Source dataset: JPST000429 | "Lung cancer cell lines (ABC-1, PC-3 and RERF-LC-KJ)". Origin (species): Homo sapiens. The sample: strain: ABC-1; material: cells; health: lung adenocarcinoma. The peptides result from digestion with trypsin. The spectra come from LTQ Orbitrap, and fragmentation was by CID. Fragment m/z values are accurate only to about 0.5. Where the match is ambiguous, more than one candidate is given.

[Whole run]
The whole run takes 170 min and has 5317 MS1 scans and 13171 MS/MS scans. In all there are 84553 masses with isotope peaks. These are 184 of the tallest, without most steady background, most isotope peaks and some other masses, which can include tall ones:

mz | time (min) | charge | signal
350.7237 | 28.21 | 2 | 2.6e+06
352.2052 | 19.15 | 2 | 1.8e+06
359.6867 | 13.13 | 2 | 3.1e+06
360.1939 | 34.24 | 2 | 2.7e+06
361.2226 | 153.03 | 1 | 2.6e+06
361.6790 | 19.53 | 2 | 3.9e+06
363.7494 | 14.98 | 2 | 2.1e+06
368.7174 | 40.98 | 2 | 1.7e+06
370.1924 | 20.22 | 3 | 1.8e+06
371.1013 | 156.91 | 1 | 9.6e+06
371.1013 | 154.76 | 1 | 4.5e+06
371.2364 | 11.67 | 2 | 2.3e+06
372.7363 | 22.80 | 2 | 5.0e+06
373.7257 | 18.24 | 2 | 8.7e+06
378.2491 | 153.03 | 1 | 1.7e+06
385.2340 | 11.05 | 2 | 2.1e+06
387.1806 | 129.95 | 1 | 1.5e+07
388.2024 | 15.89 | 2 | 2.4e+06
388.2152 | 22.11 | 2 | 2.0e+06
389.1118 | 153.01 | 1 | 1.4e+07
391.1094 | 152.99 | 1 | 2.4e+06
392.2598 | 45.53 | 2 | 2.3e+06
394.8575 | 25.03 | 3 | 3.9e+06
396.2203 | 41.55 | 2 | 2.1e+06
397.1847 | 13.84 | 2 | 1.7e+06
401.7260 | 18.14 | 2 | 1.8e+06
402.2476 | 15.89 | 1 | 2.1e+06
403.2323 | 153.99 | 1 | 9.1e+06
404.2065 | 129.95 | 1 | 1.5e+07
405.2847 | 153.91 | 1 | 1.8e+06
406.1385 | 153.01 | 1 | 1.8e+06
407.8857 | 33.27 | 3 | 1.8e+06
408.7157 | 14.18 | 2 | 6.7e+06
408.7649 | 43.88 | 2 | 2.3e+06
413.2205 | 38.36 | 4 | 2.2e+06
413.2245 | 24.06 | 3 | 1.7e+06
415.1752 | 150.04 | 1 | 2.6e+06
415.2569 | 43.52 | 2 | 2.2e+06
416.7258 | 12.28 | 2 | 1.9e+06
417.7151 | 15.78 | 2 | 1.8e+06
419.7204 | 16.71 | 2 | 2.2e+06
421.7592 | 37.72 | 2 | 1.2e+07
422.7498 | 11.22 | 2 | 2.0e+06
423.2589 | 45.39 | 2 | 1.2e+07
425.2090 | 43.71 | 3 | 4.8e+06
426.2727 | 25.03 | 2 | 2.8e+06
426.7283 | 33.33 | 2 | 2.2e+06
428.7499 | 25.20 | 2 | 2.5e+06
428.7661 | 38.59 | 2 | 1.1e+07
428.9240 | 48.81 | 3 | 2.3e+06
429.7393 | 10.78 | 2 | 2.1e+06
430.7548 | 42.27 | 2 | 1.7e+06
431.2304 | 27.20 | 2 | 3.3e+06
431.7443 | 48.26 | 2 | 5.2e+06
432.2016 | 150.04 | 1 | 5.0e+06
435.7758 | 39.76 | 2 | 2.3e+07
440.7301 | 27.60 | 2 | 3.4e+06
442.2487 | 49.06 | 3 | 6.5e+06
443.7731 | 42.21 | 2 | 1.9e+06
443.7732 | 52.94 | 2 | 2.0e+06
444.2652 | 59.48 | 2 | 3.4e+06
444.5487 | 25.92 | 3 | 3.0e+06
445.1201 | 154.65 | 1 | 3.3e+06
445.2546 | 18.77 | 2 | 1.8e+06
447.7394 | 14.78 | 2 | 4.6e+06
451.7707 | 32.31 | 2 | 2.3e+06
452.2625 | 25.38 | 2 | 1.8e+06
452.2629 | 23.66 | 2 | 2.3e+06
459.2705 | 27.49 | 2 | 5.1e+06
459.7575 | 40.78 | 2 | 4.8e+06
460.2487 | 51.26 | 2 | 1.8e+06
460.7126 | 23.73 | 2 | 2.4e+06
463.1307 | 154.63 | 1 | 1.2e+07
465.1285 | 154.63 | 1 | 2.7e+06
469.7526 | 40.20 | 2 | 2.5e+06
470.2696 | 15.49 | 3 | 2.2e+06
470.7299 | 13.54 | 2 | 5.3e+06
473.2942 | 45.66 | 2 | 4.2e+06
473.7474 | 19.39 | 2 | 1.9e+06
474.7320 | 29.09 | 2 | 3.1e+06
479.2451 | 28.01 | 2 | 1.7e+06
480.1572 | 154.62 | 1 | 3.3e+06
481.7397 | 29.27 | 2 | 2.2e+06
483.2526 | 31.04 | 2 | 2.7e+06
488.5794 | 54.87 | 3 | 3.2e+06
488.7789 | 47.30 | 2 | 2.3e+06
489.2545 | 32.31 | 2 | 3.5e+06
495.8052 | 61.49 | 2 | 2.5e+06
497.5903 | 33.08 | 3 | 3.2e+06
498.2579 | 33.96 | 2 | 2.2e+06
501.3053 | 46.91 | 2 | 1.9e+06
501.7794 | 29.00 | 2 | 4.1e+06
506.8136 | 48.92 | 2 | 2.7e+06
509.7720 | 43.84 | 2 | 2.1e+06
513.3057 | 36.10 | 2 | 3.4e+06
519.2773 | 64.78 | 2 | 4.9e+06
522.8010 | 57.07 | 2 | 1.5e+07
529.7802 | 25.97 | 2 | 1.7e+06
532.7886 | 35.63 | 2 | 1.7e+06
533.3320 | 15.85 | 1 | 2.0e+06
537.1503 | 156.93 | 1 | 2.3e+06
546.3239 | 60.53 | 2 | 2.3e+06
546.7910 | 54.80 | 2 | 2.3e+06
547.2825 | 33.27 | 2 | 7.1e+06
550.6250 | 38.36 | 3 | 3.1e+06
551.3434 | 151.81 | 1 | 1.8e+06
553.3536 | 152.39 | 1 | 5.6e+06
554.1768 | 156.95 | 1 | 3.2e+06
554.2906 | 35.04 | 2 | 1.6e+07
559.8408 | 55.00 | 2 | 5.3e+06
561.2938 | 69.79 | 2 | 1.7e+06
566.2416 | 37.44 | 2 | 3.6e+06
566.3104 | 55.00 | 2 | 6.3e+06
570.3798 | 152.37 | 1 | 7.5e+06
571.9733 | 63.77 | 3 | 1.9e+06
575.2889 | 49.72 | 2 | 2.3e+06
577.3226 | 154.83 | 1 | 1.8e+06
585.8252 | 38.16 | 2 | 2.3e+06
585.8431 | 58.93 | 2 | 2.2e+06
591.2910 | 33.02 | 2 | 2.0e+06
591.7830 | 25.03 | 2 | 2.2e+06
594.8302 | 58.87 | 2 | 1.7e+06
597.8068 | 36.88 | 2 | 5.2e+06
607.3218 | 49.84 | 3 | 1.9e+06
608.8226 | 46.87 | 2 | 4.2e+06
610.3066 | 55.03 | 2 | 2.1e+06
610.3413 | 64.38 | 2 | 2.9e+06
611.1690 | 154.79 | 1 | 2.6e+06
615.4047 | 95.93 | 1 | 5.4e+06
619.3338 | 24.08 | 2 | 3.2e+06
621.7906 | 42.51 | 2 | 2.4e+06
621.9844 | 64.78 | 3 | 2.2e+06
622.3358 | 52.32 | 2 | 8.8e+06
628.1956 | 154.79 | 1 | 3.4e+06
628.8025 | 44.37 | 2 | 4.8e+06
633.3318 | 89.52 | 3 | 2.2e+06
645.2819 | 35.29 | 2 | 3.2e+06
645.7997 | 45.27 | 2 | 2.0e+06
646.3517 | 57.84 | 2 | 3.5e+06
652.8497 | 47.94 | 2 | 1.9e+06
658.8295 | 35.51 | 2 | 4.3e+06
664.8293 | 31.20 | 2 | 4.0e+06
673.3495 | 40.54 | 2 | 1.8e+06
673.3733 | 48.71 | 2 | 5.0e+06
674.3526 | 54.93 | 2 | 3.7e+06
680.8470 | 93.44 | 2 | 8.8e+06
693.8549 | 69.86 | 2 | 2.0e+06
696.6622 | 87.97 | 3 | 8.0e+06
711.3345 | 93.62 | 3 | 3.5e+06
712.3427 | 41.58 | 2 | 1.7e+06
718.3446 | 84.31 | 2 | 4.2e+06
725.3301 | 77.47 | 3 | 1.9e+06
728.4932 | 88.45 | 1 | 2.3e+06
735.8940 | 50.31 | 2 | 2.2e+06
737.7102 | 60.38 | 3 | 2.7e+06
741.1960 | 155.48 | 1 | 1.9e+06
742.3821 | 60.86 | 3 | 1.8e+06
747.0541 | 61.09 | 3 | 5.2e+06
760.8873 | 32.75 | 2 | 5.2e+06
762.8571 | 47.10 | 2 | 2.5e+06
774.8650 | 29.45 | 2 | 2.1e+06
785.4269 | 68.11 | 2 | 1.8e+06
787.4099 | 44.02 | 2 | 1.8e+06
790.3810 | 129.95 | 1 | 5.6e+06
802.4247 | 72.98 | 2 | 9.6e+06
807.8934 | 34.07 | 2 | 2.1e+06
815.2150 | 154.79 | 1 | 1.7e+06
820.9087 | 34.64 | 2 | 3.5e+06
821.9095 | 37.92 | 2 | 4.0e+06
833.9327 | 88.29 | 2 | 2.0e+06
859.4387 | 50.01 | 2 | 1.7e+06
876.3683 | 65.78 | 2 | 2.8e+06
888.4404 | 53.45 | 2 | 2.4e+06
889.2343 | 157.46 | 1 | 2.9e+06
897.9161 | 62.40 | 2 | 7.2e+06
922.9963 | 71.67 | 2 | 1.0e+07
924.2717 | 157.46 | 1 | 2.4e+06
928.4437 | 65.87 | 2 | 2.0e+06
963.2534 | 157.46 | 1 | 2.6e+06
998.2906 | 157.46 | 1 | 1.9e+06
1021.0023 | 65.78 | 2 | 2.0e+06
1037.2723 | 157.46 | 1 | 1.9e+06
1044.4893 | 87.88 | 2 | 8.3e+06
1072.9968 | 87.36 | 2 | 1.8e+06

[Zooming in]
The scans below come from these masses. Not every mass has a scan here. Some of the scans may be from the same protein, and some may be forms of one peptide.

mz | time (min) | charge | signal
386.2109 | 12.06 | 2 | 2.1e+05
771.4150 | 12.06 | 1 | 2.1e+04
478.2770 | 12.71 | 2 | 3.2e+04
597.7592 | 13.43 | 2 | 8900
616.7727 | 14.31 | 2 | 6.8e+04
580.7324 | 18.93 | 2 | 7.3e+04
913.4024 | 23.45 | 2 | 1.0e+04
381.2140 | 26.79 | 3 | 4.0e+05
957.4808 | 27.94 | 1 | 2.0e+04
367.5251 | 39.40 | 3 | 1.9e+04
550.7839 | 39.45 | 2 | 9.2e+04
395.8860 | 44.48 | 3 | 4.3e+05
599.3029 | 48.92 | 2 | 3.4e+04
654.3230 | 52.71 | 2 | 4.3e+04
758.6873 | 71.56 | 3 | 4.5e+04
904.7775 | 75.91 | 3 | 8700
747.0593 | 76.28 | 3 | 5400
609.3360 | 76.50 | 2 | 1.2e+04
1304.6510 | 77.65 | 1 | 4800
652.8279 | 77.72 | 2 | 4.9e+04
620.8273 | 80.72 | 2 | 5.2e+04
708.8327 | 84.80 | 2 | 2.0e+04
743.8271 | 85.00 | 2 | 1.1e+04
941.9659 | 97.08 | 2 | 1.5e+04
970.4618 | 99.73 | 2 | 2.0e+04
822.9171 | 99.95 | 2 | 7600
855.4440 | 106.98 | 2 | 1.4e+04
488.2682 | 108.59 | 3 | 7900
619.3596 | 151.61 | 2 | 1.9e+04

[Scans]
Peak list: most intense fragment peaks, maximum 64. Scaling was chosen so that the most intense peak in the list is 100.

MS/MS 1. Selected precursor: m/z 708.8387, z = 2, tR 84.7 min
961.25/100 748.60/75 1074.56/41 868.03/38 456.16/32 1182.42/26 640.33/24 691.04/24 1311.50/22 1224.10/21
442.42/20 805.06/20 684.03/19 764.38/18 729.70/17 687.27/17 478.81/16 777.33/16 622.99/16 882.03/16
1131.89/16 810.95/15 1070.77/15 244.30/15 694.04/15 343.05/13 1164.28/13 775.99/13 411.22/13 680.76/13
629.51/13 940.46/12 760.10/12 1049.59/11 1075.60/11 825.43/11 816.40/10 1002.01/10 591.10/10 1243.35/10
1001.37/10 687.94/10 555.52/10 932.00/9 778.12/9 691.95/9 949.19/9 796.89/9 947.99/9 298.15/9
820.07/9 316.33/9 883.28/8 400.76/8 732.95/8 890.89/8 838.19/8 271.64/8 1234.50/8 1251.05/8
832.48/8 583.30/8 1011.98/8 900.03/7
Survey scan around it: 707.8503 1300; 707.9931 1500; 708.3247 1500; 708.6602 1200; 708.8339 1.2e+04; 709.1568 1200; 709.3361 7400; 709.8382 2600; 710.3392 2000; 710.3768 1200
Call: GWVLGPNNYYSF
How sure: highly likely, 95%
From: 26S proteasome non-ATPase regulatory subunit 8 (PSMD8, P48556)
Fragment annotation: 244.30: b2; 343.05: b3; 456.16: b4; 838.19: b8; 961.25: y8; 1001.37: b9; 1074.56: y9; 1075.60: y9 iso1; 1234.50: b11-NH3

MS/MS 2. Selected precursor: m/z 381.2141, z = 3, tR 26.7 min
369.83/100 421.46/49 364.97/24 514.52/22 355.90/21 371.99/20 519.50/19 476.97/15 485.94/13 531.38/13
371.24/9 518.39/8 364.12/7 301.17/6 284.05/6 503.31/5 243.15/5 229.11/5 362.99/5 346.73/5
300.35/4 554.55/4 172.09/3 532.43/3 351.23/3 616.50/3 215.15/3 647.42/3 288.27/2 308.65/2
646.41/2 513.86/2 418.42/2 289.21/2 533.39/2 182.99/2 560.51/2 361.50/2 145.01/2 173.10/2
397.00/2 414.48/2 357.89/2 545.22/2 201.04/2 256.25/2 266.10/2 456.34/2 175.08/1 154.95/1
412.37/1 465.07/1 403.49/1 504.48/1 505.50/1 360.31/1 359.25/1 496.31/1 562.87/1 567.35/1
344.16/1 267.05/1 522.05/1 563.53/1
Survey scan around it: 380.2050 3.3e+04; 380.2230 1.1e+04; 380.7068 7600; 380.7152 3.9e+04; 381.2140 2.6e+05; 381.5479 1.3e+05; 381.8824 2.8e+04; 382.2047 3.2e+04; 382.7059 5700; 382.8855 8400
Call: EVLATPLENR
How sure: highly likely, 95%
From: Uncharacterized protein C2orf74 (C2orf74, A8MZ97)
Fragment annotation: 229.11: b2; 362.99: b7++; 514.52: b5 or y4-NH3; 531.38: y4; 532.43: y4 iso1

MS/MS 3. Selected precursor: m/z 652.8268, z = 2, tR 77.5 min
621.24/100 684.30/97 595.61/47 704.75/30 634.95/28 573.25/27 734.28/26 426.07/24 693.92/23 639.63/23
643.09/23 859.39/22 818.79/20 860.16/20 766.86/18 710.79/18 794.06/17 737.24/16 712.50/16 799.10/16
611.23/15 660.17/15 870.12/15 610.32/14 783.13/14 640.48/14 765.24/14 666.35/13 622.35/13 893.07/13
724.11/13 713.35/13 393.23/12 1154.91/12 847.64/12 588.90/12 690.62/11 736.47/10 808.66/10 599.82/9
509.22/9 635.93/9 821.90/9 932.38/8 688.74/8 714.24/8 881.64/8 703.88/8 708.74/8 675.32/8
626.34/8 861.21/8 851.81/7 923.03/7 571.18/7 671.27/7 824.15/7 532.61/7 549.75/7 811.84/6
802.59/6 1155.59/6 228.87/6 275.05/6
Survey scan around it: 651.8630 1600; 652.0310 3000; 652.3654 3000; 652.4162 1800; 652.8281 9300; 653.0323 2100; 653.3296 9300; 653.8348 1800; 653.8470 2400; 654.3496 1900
Call: LDQTLLDLNEM
How sure: almost certain, 99%
From: Isoform 2 of Tropomyosin alpha-3 chain (TPM3, P06753-2)
Fragment annotation: 228.87: b2; 393.23: y3; 571.18: b5; 621.24: y5; 622.35: y5 iso1; 666.35: b6-H2O; 684.30: b6; 734.28: y6; 1155.59: b10

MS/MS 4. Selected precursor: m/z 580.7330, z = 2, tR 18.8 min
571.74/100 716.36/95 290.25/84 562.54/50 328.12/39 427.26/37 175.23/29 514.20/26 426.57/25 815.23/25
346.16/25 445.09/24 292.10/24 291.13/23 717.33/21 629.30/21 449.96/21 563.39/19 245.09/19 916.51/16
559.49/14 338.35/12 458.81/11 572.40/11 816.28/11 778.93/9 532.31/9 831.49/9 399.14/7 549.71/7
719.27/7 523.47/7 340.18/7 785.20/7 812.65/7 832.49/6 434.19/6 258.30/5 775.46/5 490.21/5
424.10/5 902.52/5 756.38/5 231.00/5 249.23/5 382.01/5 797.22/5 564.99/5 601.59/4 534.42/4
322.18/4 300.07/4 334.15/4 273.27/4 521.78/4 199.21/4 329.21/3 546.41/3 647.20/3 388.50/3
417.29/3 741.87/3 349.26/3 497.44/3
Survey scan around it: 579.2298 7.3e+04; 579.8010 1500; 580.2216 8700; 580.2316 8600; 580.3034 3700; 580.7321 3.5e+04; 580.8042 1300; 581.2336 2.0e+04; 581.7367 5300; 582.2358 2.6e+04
Call: DETVSDC[+71.0371]SPH
How sure: highly likely, 90%
From: F-actin-capping protein subunit beta (CAPZB, P47756)
Fragment annotation: 245.09: b2; 322.18: y3-H2O; 328.12: b3-H2O; 340.18: y3; 346.16: b3; 417.29: a4; 427.26: b4-H2O; 445.09: b4; 449.96: y8-H2O++; 458.81: y8++; 514.20: y4; 532.31: b5; 571.74: prec-H2O++; 629.30: y5; 647.20: b6; 716.36: y6; 717.33: y6 iso1; 815.23: y7; 816.28: y7 iso1; 916.51: y8

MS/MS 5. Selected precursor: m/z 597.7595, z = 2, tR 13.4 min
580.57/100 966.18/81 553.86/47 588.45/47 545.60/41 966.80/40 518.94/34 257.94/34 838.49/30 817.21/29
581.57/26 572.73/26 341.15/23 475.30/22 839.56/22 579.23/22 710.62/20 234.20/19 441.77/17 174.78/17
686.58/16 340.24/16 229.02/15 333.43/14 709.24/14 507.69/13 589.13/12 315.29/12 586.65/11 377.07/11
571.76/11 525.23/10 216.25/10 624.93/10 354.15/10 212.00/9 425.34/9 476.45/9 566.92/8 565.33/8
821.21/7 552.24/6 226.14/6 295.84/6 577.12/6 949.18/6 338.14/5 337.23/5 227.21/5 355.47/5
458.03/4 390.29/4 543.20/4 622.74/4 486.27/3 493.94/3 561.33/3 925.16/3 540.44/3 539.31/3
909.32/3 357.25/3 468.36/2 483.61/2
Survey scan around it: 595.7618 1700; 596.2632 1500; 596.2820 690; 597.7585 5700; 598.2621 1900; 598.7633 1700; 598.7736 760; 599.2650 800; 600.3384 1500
Call: NNQESDC[+71.0371]VSK
How sure: highly likely, 90%
From: Glycerol-3-phosphate phosphatase (PGP, A6NDG6)
Fragment annotation: 212.00: b2-NH3; 229.02: b2; 234.20: y2; 315.29: y3-H2O; 333.43: y3; 340.24: b3-NH3; 357.25: b3; 468.36: b4-H2O; 486.27: b4; 588.45: prec-H2O++; 709.24: y6; 821.21: y7-NH3; 838.49: y7; 966.18: y8

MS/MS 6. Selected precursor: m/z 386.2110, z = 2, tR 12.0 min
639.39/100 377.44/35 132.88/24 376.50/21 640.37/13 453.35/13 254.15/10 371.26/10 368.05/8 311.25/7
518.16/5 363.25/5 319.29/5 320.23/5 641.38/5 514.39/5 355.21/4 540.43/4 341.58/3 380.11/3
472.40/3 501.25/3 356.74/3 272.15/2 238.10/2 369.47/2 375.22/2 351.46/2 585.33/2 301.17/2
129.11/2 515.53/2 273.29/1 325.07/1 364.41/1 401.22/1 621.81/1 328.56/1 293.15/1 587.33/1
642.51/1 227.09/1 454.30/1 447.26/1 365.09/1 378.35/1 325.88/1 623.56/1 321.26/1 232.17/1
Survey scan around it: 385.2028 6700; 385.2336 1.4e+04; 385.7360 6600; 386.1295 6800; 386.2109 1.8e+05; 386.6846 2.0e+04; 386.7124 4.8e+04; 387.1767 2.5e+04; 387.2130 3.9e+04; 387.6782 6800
Call: RPAQSVN
How sure: almost certain, 98%
From: THO complex subunit 4 (ALYREF, Q86V81)
Fragment annotation: 132.88: y1; 254.15: b2; 319.29: y3; 377.44: prec-H2O++; 453.35: b4; 454.30: b4 iso1; 501.25: y5-NH3; 518.16: y5; 540.43: b5; 639.39: b6; 640.37: b6 iso1

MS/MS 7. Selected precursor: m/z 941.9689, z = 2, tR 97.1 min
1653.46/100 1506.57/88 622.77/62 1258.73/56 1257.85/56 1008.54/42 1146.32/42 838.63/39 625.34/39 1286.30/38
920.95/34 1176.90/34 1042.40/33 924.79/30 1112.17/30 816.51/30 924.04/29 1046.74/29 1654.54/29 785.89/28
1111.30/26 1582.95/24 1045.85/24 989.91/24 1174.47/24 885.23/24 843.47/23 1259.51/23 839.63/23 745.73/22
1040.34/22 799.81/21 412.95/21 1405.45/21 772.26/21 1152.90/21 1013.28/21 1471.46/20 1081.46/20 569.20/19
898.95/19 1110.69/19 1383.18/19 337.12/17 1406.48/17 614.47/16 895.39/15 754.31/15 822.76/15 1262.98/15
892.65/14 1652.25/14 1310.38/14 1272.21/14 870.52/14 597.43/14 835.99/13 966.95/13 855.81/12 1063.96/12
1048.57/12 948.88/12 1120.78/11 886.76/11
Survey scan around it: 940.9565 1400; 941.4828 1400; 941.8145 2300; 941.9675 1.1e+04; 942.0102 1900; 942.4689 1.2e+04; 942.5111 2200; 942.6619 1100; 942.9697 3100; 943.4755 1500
Call: ALDLPSSGEGLAFFTFPN
How sure: almost certain, 99%
From: Heme oxygenase 1 (HMOX1, P09601)
Fragment annotation: 412.95: b4; 569.20: a6; 625.34: y5; 772.26: y6; 843.47: y7; 1013.28: y9; 1040.34: b11; 1111.30: b12; 1286.30: y12; 1405.45: b14; 1406.48: b14 iso1; 1506.57: b15; 1653.46: b16; 1654.54: b16 iso1

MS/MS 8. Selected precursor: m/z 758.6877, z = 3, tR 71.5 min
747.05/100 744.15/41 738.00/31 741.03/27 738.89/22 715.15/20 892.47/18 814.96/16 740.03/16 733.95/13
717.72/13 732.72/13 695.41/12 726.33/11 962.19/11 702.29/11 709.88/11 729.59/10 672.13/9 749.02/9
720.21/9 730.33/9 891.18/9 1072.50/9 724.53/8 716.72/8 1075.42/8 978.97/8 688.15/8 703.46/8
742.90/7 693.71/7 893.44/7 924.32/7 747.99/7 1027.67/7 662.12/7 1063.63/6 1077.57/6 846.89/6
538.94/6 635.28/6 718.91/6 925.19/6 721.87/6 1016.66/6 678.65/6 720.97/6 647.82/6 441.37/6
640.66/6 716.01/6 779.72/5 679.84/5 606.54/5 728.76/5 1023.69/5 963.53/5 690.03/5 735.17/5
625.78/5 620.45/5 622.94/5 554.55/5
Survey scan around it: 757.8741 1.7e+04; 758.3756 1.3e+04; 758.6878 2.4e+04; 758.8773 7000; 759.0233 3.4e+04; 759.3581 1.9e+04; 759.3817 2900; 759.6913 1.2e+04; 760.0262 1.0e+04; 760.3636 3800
Call: QEMASASSSQRGRSGSGNFGGGR via the M+3 peak
How sure: about even, 40%
From: Heterogeneous nuclear ribonucleoprotein A1 (HNRNPA1, P09651) (or a close relative), if the peptide is right
Fragment annotation: 672.13: y21+++; 715.15: y22+++; 732.72: b14++; 963.53: b19++

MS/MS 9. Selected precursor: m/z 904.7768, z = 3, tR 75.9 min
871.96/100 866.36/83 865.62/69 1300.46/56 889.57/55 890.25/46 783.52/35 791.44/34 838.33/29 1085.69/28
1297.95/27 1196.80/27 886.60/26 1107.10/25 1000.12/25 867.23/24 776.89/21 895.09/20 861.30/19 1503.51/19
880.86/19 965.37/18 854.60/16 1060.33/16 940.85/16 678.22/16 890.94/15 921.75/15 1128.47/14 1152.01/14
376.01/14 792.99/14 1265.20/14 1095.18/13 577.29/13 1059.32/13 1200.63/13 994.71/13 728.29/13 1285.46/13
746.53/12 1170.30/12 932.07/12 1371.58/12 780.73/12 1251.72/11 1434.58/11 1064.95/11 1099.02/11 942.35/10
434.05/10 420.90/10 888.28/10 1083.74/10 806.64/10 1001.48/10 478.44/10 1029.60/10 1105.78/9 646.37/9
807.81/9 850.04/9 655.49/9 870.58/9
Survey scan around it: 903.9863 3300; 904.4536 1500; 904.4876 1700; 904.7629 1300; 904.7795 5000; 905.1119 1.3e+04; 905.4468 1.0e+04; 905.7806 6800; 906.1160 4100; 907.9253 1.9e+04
Call: unidentified

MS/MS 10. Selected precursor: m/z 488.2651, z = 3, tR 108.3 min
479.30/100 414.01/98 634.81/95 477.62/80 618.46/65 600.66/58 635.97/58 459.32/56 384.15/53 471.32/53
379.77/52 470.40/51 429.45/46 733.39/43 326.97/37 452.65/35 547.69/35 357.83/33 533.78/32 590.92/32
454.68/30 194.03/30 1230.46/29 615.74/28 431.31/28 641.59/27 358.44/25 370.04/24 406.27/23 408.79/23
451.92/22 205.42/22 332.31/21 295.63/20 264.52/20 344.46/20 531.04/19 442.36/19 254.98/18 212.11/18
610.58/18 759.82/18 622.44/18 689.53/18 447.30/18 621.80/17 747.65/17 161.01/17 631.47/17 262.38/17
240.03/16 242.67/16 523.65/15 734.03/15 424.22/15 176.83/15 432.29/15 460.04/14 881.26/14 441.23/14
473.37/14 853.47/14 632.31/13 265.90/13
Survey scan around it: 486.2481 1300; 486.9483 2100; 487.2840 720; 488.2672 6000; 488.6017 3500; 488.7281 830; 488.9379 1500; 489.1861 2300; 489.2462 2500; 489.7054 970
Call: no confident match

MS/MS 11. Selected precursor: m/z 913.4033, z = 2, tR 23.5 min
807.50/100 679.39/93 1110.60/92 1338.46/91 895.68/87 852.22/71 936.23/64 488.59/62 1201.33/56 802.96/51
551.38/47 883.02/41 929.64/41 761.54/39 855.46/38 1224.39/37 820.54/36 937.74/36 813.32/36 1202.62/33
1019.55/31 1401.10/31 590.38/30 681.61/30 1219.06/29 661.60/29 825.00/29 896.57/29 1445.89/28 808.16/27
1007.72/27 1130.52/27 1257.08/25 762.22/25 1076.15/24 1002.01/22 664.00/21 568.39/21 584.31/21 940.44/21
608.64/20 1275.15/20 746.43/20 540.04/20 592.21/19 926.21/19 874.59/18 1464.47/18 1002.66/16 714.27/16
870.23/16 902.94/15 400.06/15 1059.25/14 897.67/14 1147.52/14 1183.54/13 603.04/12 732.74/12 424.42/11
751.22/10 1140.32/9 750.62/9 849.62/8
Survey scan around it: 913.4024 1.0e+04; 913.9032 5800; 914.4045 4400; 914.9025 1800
Call: ADTSLNNC[+71.0371]EGAAGSTSEK
How sure: highly likely, 90%
From: AN1-type zinc finger protein 5 (ZFAND5, O76080)
Fragment annotation: 551.38: y5; 584.31: b6-H2O; 679.39: y7; 807.50: y9; 820.54: y16++; 1019.55: b9; 1110.60: y11; 1130.52: b11-NH3; 1147.52: b11

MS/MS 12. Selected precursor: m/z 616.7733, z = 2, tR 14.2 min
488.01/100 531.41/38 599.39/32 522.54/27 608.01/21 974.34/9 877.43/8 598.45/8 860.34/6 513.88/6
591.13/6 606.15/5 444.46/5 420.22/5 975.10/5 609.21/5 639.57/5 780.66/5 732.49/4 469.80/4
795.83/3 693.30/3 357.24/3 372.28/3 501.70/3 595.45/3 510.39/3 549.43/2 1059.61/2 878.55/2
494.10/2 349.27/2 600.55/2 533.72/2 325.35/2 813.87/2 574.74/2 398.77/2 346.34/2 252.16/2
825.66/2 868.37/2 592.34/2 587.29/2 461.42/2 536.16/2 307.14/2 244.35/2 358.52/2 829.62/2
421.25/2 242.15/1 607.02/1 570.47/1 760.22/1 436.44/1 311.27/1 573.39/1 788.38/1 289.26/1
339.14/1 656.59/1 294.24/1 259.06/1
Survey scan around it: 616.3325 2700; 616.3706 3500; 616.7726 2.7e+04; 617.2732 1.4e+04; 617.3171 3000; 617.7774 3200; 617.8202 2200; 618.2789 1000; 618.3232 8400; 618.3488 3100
Call: GNSPPSSGEAC[+71.0371]R
How sure: highly likely, 90%
From: N-alpha-acetyltransferase 10 (NAA10, P41227)
Fragment annotation: 349.27: y2; 420.22: y3; 421.25: y3 iso1; 488.01: y9++; 531.41: y10++; 549.43: y4; 606.15: y5; 607.02: y5 iso1; 608.01: prec-H2O++; 693.30: y6; 860.34: y8-NH3; 877.43: y8; 878.55: y8 iso1; 974.34: y9

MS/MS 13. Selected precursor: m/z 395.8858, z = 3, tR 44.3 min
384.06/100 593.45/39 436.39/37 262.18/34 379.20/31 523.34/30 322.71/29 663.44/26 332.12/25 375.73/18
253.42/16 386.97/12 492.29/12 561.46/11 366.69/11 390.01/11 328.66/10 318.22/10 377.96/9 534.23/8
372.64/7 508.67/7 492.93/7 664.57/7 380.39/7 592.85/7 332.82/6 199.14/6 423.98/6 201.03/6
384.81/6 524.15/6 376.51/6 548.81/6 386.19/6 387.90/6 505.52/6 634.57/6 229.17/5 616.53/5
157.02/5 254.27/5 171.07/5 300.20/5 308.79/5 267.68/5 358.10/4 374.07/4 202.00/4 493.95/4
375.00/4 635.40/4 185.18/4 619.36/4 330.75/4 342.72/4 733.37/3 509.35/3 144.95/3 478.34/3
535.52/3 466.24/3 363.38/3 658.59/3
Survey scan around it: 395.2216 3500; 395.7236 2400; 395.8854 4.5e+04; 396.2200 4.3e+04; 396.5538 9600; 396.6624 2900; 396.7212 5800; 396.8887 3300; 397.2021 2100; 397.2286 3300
Call: unknown

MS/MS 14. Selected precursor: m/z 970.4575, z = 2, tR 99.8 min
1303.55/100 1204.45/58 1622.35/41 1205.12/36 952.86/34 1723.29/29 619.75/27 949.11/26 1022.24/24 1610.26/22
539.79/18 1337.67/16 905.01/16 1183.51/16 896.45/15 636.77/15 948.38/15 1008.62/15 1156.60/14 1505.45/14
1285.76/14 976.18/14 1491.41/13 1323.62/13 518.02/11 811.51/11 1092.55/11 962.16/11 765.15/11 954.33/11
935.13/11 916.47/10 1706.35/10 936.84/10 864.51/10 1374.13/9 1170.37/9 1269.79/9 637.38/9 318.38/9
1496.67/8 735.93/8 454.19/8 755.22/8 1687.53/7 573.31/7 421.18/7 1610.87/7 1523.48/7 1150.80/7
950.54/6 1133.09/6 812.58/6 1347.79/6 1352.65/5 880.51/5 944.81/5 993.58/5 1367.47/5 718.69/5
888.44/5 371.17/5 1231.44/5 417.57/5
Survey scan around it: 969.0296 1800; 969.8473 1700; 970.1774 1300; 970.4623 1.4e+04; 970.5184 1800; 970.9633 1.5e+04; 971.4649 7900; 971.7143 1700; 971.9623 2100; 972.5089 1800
Call: SELSGNFEQVIVGMMTPT
How sure: highly likely, 90%
From: Annexin A4 (ANXA4, P09525)
Fragment annotation: 636.77: y6; 735.93: y7; 948.38: y9; 1204.45: b11; 1205.12: y11; 1303.55: b12; 1491.41: b14; 1505.45: y14-H2O; 1523.48: y14; 1610.26: y15; 1622.35: b15; 1706.35: b16-NH3 or y16-NH3

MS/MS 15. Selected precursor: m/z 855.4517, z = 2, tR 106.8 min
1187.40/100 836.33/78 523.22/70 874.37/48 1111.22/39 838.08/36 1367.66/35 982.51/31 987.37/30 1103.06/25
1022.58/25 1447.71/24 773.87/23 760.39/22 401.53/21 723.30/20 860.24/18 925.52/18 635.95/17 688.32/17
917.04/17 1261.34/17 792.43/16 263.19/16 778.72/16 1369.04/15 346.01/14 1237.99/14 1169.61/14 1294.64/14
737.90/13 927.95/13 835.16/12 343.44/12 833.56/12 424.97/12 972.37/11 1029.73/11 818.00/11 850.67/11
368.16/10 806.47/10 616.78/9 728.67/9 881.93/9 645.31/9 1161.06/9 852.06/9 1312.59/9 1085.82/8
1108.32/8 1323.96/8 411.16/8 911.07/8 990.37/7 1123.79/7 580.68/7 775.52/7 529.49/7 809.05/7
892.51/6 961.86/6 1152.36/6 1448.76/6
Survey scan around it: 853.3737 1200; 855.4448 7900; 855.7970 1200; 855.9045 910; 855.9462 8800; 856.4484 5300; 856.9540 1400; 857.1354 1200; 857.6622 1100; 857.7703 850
Call: NVEPFTSVLSLPYPF
How sure: almost certain, 99%
From: Large ribosomal subunit protein uL1m (MRPL1, Q9BYD6)
Fragment annotation: 263.19: y2; 523.22: y4; 688.32: b6; 723.30: y6; 775.52: b7; 836.33: y7; 874.37: b8; 987.37: b9; 1022.58: y9; 1123.79: y10; 1169.61: b11-H2O; 1187.40: b11; 1367.66: y12; 1447.71: b13; 1448.76: b13 iso1

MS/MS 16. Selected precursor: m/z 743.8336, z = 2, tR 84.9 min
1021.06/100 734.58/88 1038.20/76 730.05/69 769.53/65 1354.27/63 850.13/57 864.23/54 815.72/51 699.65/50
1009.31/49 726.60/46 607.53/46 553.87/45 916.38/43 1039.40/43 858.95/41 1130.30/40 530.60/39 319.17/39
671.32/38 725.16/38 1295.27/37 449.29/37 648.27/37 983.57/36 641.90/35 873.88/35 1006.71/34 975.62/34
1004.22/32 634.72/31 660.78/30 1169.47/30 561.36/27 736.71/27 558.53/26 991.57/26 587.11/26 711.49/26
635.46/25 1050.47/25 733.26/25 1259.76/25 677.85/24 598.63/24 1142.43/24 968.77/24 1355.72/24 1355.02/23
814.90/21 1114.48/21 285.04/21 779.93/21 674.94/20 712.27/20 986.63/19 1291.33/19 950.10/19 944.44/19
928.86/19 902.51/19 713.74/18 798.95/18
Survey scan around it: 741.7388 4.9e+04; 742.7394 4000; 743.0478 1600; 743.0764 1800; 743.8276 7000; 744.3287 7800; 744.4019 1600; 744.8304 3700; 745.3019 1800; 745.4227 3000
Call: WVYPSEQMFWN
How sure: highly likely, 95%
From: Holocytochrome c-type synthase (HCCS, P53701)
Fragment annotation: 319.17: y2; 449.29: b3; 725.16: y5; 734.58: prec-H2O++; 1038.20: y8; 1354.27: b10

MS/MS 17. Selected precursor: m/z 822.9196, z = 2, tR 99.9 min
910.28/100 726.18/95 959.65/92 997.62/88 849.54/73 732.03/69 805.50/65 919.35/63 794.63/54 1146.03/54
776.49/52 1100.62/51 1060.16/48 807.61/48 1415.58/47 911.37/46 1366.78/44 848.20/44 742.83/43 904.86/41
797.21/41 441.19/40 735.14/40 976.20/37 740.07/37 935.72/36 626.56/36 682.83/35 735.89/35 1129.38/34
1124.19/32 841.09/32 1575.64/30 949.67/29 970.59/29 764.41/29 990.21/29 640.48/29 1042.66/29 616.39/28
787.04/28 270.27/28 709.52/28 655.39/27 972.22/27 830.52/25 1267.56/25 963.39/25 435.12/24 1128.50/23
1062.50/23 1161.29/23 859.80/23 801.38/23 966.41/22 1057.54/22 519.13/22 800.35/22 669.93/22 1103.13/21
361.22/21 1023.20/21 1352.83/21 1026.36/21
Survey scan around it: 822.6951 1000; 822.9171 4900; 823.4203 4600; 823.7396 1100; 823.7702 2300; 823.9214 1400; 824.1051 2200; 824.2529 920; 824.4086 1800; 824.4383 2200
Call: GATSAEAFLAAGYGVLF
How sure: almost certain, 99%
From: Phosphopantothenate--cysteine ligase (PPCS, Q9HAB8)
Fragment annotation: 435.12: y4; 726.18: y7; 735.14: b8; 797.21: y8; 848.20: b9; 910.28: y9; 911.37: y9 iso1; 919.35: b10; 972.22: b11-H2O; 990.21: b11; 1057.54: y10; 1128.50: y11; 1267.56: b14; 1415.58: y14

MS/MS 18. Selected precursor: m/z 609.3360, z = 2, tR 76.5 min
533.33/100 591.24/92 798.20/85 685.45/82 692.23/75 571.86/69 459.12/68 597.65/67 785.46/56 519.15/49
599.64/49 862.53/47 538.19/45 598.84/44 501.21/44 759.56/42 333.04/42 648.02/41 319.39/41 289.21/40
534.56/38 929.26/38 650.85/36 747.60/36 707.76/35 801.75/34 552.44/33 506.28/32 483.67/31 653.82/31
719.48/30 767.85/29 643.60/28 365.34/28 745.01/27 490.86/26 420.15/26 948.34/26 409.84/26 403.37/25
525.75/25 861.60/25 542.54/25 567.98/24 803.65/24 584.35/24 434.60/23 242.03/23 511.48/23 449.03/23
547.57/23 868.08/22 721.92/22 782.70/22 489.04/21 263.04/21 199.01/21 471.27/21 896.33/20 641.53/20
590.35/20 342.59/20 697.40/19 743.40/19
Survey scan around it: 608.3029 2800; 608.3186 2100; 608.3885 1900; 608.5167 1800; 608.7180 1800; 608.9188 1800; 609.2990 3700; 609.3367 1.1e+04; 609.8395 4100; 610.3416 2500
Call: DTLELLLMNR
How sure: almost certain, 99%
From: Ankyrin repeat domain-containing protein 49 (ANKRD49, Q8WVL7)
Fragment annotation: 199.01: b2-H2O; 289.21: y2; 420.15: y3; 459.12: b4; 501.21: y8++; 533.33: y4; 685.45: b6; 759.56: y6

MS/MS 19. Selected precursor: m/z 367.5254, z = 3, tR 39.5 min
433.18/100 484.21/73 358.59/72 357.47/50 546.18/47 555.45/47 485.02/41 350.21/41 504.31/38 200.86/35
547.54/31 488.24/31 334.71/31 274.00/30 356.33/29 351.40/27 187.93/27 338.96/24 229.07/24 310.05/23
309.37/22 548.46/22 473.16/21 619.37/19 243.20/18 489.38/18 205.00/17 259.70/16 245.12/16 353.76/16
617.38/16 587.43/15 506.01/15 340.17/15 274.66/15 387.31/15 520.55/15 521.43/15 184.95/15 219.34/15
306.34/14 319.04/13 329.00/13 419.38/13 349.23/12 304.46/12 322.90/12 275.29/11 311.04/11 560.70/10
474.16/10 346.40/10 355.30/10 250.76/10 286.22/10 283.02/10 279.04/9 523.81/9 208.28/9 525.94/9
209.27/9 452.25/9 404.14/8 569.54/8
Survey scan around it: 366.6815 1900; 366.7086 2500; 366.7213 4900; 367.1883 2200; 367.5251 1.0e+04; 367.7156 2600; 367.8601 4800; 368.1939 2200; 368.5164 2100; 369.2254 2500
Call: RFEIAC[+71.0371]YK
How sure: highly likely, 90%
From: Ribosome maturation protein SBDS (SBDS, Q9Y3A5)
Fragment annotation: 274.00: b4++; 309.37: b5++; 310.05: y2; 334.71: y5++; 433.18: b3; 484.21: y3; 546.18: b4; 617.38: b5

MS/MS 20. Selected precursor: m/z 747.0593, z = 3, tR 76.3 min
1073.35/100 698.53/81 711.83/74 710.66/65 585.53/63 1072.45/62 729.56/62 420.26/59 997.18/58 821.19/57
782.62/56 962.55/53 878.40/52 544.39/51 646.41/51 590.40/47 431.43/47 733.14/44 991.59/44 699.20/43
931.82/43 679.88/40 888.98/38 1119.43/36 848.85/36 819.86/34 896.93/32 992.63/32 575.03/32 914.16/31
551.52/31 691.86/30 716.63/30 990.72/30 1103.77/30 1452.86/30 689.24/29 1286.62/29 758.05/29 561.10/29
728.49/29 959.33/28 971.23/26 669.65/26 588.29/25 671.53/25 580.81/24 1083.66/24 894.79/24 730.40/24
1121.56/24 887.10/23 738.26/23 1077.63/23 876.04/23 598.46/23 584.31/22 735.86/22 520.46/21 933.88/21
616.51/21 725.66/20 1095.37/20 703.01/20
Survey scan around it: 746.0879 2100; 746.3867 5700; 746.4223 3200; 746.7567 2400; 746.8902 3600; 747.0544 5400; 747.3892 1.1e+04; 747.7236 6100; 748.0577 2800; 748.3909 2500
Call: unidentified

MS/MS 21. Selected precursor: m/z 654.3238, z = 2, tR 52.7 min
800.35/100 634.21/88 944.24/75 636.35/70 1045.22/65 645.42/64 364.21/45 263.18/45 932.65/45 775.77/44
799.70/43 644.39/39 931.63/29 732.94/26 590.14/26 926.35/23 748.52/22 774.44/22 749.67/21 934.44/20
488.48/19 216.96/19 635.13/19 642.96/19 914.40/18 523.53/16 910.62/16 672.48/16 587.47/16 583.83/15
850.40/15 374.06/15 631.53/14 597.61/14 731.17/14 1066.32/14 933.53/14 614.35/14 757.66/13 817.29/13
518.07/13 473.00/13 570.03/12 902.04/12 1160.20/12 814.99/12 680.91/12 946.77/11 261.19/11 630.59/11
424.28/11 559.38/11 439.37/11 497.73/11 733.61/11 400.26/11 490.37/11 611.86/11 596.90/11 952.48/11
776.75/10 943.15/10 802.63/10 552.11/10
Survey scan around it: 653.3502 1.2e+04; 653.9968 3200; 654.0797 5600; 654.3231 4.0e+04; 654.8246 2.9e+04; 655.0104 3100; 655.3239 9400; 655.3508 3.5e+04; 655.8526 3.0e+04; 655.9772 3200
Call: SVGMIAGGTGITPM(+15.99)
How sure: almost certain, 98%
From: NADH-cytochrome b5 reductase 3 (CYB5R3, P00387)
Fragment annotation: 263.18: y2; 364.21: y3; 488.48: b5; 559.38: b6; 645.42: prec-H2O++; 774.44: b9

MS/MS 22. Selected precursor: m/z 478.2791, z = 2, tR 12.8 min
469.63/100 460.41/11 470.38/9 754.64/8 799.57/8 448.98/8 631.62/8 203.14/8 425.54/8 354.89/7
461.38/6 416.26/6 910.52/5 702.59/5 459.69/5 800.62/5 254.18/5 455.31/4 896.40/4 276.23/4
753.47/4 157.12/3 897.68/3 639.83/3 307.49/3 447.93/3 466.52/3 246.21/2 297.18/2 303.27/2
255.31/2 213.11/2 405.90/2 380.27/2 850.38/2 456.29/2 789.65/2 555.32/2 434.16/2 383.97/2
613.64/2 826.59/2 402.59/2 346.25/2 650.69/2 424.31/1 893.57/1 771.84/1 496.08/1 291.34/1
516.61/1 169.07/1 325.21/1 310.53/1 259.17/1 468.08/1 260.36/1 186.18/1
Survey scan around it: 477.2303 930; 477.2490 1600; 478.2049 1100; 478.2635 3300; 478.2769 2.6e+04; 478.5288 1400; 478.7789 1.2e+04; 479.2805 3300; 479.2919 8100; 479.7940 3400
Call: RPAQSVNR(+28.03)
How sure: highly likely, 90%
From: THO complex subunit 4 (ALYREF, Q86V81)
Fragment annotation: 203.14: y1; 254.18: b2; 297.18: a3; 416.26: y3; 469.63: prec-H2O++; 631.62: y5; 702.59: y6; 753.47: b7; 799.57: y7; 800.62: y7 iso1

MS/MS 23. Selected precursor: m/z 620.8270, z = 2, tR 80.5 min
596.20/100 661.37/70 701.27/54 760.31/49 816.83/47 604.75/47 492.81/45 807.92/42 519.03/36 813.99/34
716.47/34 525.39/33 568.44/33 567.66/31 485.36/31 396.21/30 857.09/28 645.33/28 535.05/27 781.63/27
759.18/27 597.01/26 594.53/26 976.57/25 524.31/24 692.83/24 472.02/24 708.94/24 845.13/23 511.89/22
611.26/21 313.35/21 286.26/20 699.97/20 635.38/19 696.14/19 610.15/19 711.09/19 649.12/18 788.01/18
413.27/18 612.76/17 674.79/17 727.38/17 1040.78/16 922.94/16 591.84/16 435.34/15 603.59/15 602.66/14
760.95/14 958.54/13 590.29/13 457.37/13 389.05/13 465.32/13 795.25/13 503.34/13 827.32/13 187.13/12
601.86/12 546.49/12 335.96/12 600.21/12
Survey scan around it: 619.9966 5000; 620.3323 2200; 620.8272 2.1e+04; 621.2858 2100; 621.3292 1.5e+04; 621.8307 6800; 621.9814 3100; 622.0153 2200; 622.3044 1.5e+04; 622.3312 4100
Call: no confident match

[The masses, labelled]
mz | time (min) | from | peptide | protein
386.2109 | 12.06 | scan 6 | RPAQSVN | ALYREF
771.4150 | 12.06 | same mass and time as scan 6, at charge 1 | RPAQSVN | ALYREF
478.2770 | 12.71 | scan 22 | RPAQSVNR(+28.03) | ALYREF
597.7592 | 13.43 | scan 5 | NNQESDC[+71.0371]VSK | PGP
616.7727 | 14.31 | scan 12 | GNSPPSSGEAC[+71.0371]R | NAA10
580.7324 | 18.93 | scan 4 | DETVSDC[+71.0371]SPH | CAPZB
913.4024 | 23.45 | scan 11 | ADTSLNNC[+71.0371]EGAAGSTSEK | ZFAND5
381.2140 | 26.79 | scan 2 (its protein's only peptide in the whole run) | EVLATPLENR | C2orf74 (rests on one peptide)
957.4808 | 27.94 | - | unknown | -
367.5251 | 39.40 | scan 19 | RFEIAC[+71.0371]YK | SBDS
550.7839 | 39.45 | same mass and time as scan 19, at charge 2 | RFEIAC[+71.0371]YK | SBDS
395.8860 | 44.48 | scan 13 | unknown | -
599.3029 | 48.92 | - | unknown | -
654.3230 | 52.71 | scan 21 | SVGMIAGGTGITPM(+15.99) | CYB5R3
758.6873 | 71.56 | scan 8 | QEMASASSSQRGRSGSGNFGGGR via the M+3 peak (only a guess) | HNRNPA1 (or a close relative), if the peptide is right
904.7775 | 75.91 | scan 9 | unknown | -
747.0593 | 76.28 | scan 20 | unknown | -
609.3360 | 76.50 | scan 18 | DTLELLLMNR | ANKRD49
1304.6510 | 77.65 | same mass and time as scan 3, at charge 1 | LDQTLLDLNEM | TPM3
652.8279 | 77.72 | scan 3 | LDQTLLDLNEM | TPM3
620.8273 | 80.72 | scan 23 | unknown | -
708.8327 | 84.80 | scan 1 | GWVLGPNNYYSF | PSMD8
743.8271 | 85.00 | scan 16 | WVYPSEQMFWN | HCCS
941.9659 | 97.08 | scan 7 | ALDLPSSGEGLAFFTFPN | HMOX1
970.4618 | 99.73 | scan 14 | SELSGNFEQVIVGMMTPT | ANXA4
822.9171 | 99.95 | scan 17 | GATSAEAFLAAGYGVLF | PPCS
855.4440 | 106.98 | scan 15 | NVEPFTSVLSLPYPF | MRPL1
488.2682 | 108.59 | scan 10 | unknown | -
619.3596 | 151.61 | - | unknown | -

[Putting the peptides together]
- Scans 6 and 22: 2 peptides of THO complex subunit 4 (ALYREF, Q86V81). These scans cover residues 190-197 of its 257 residues.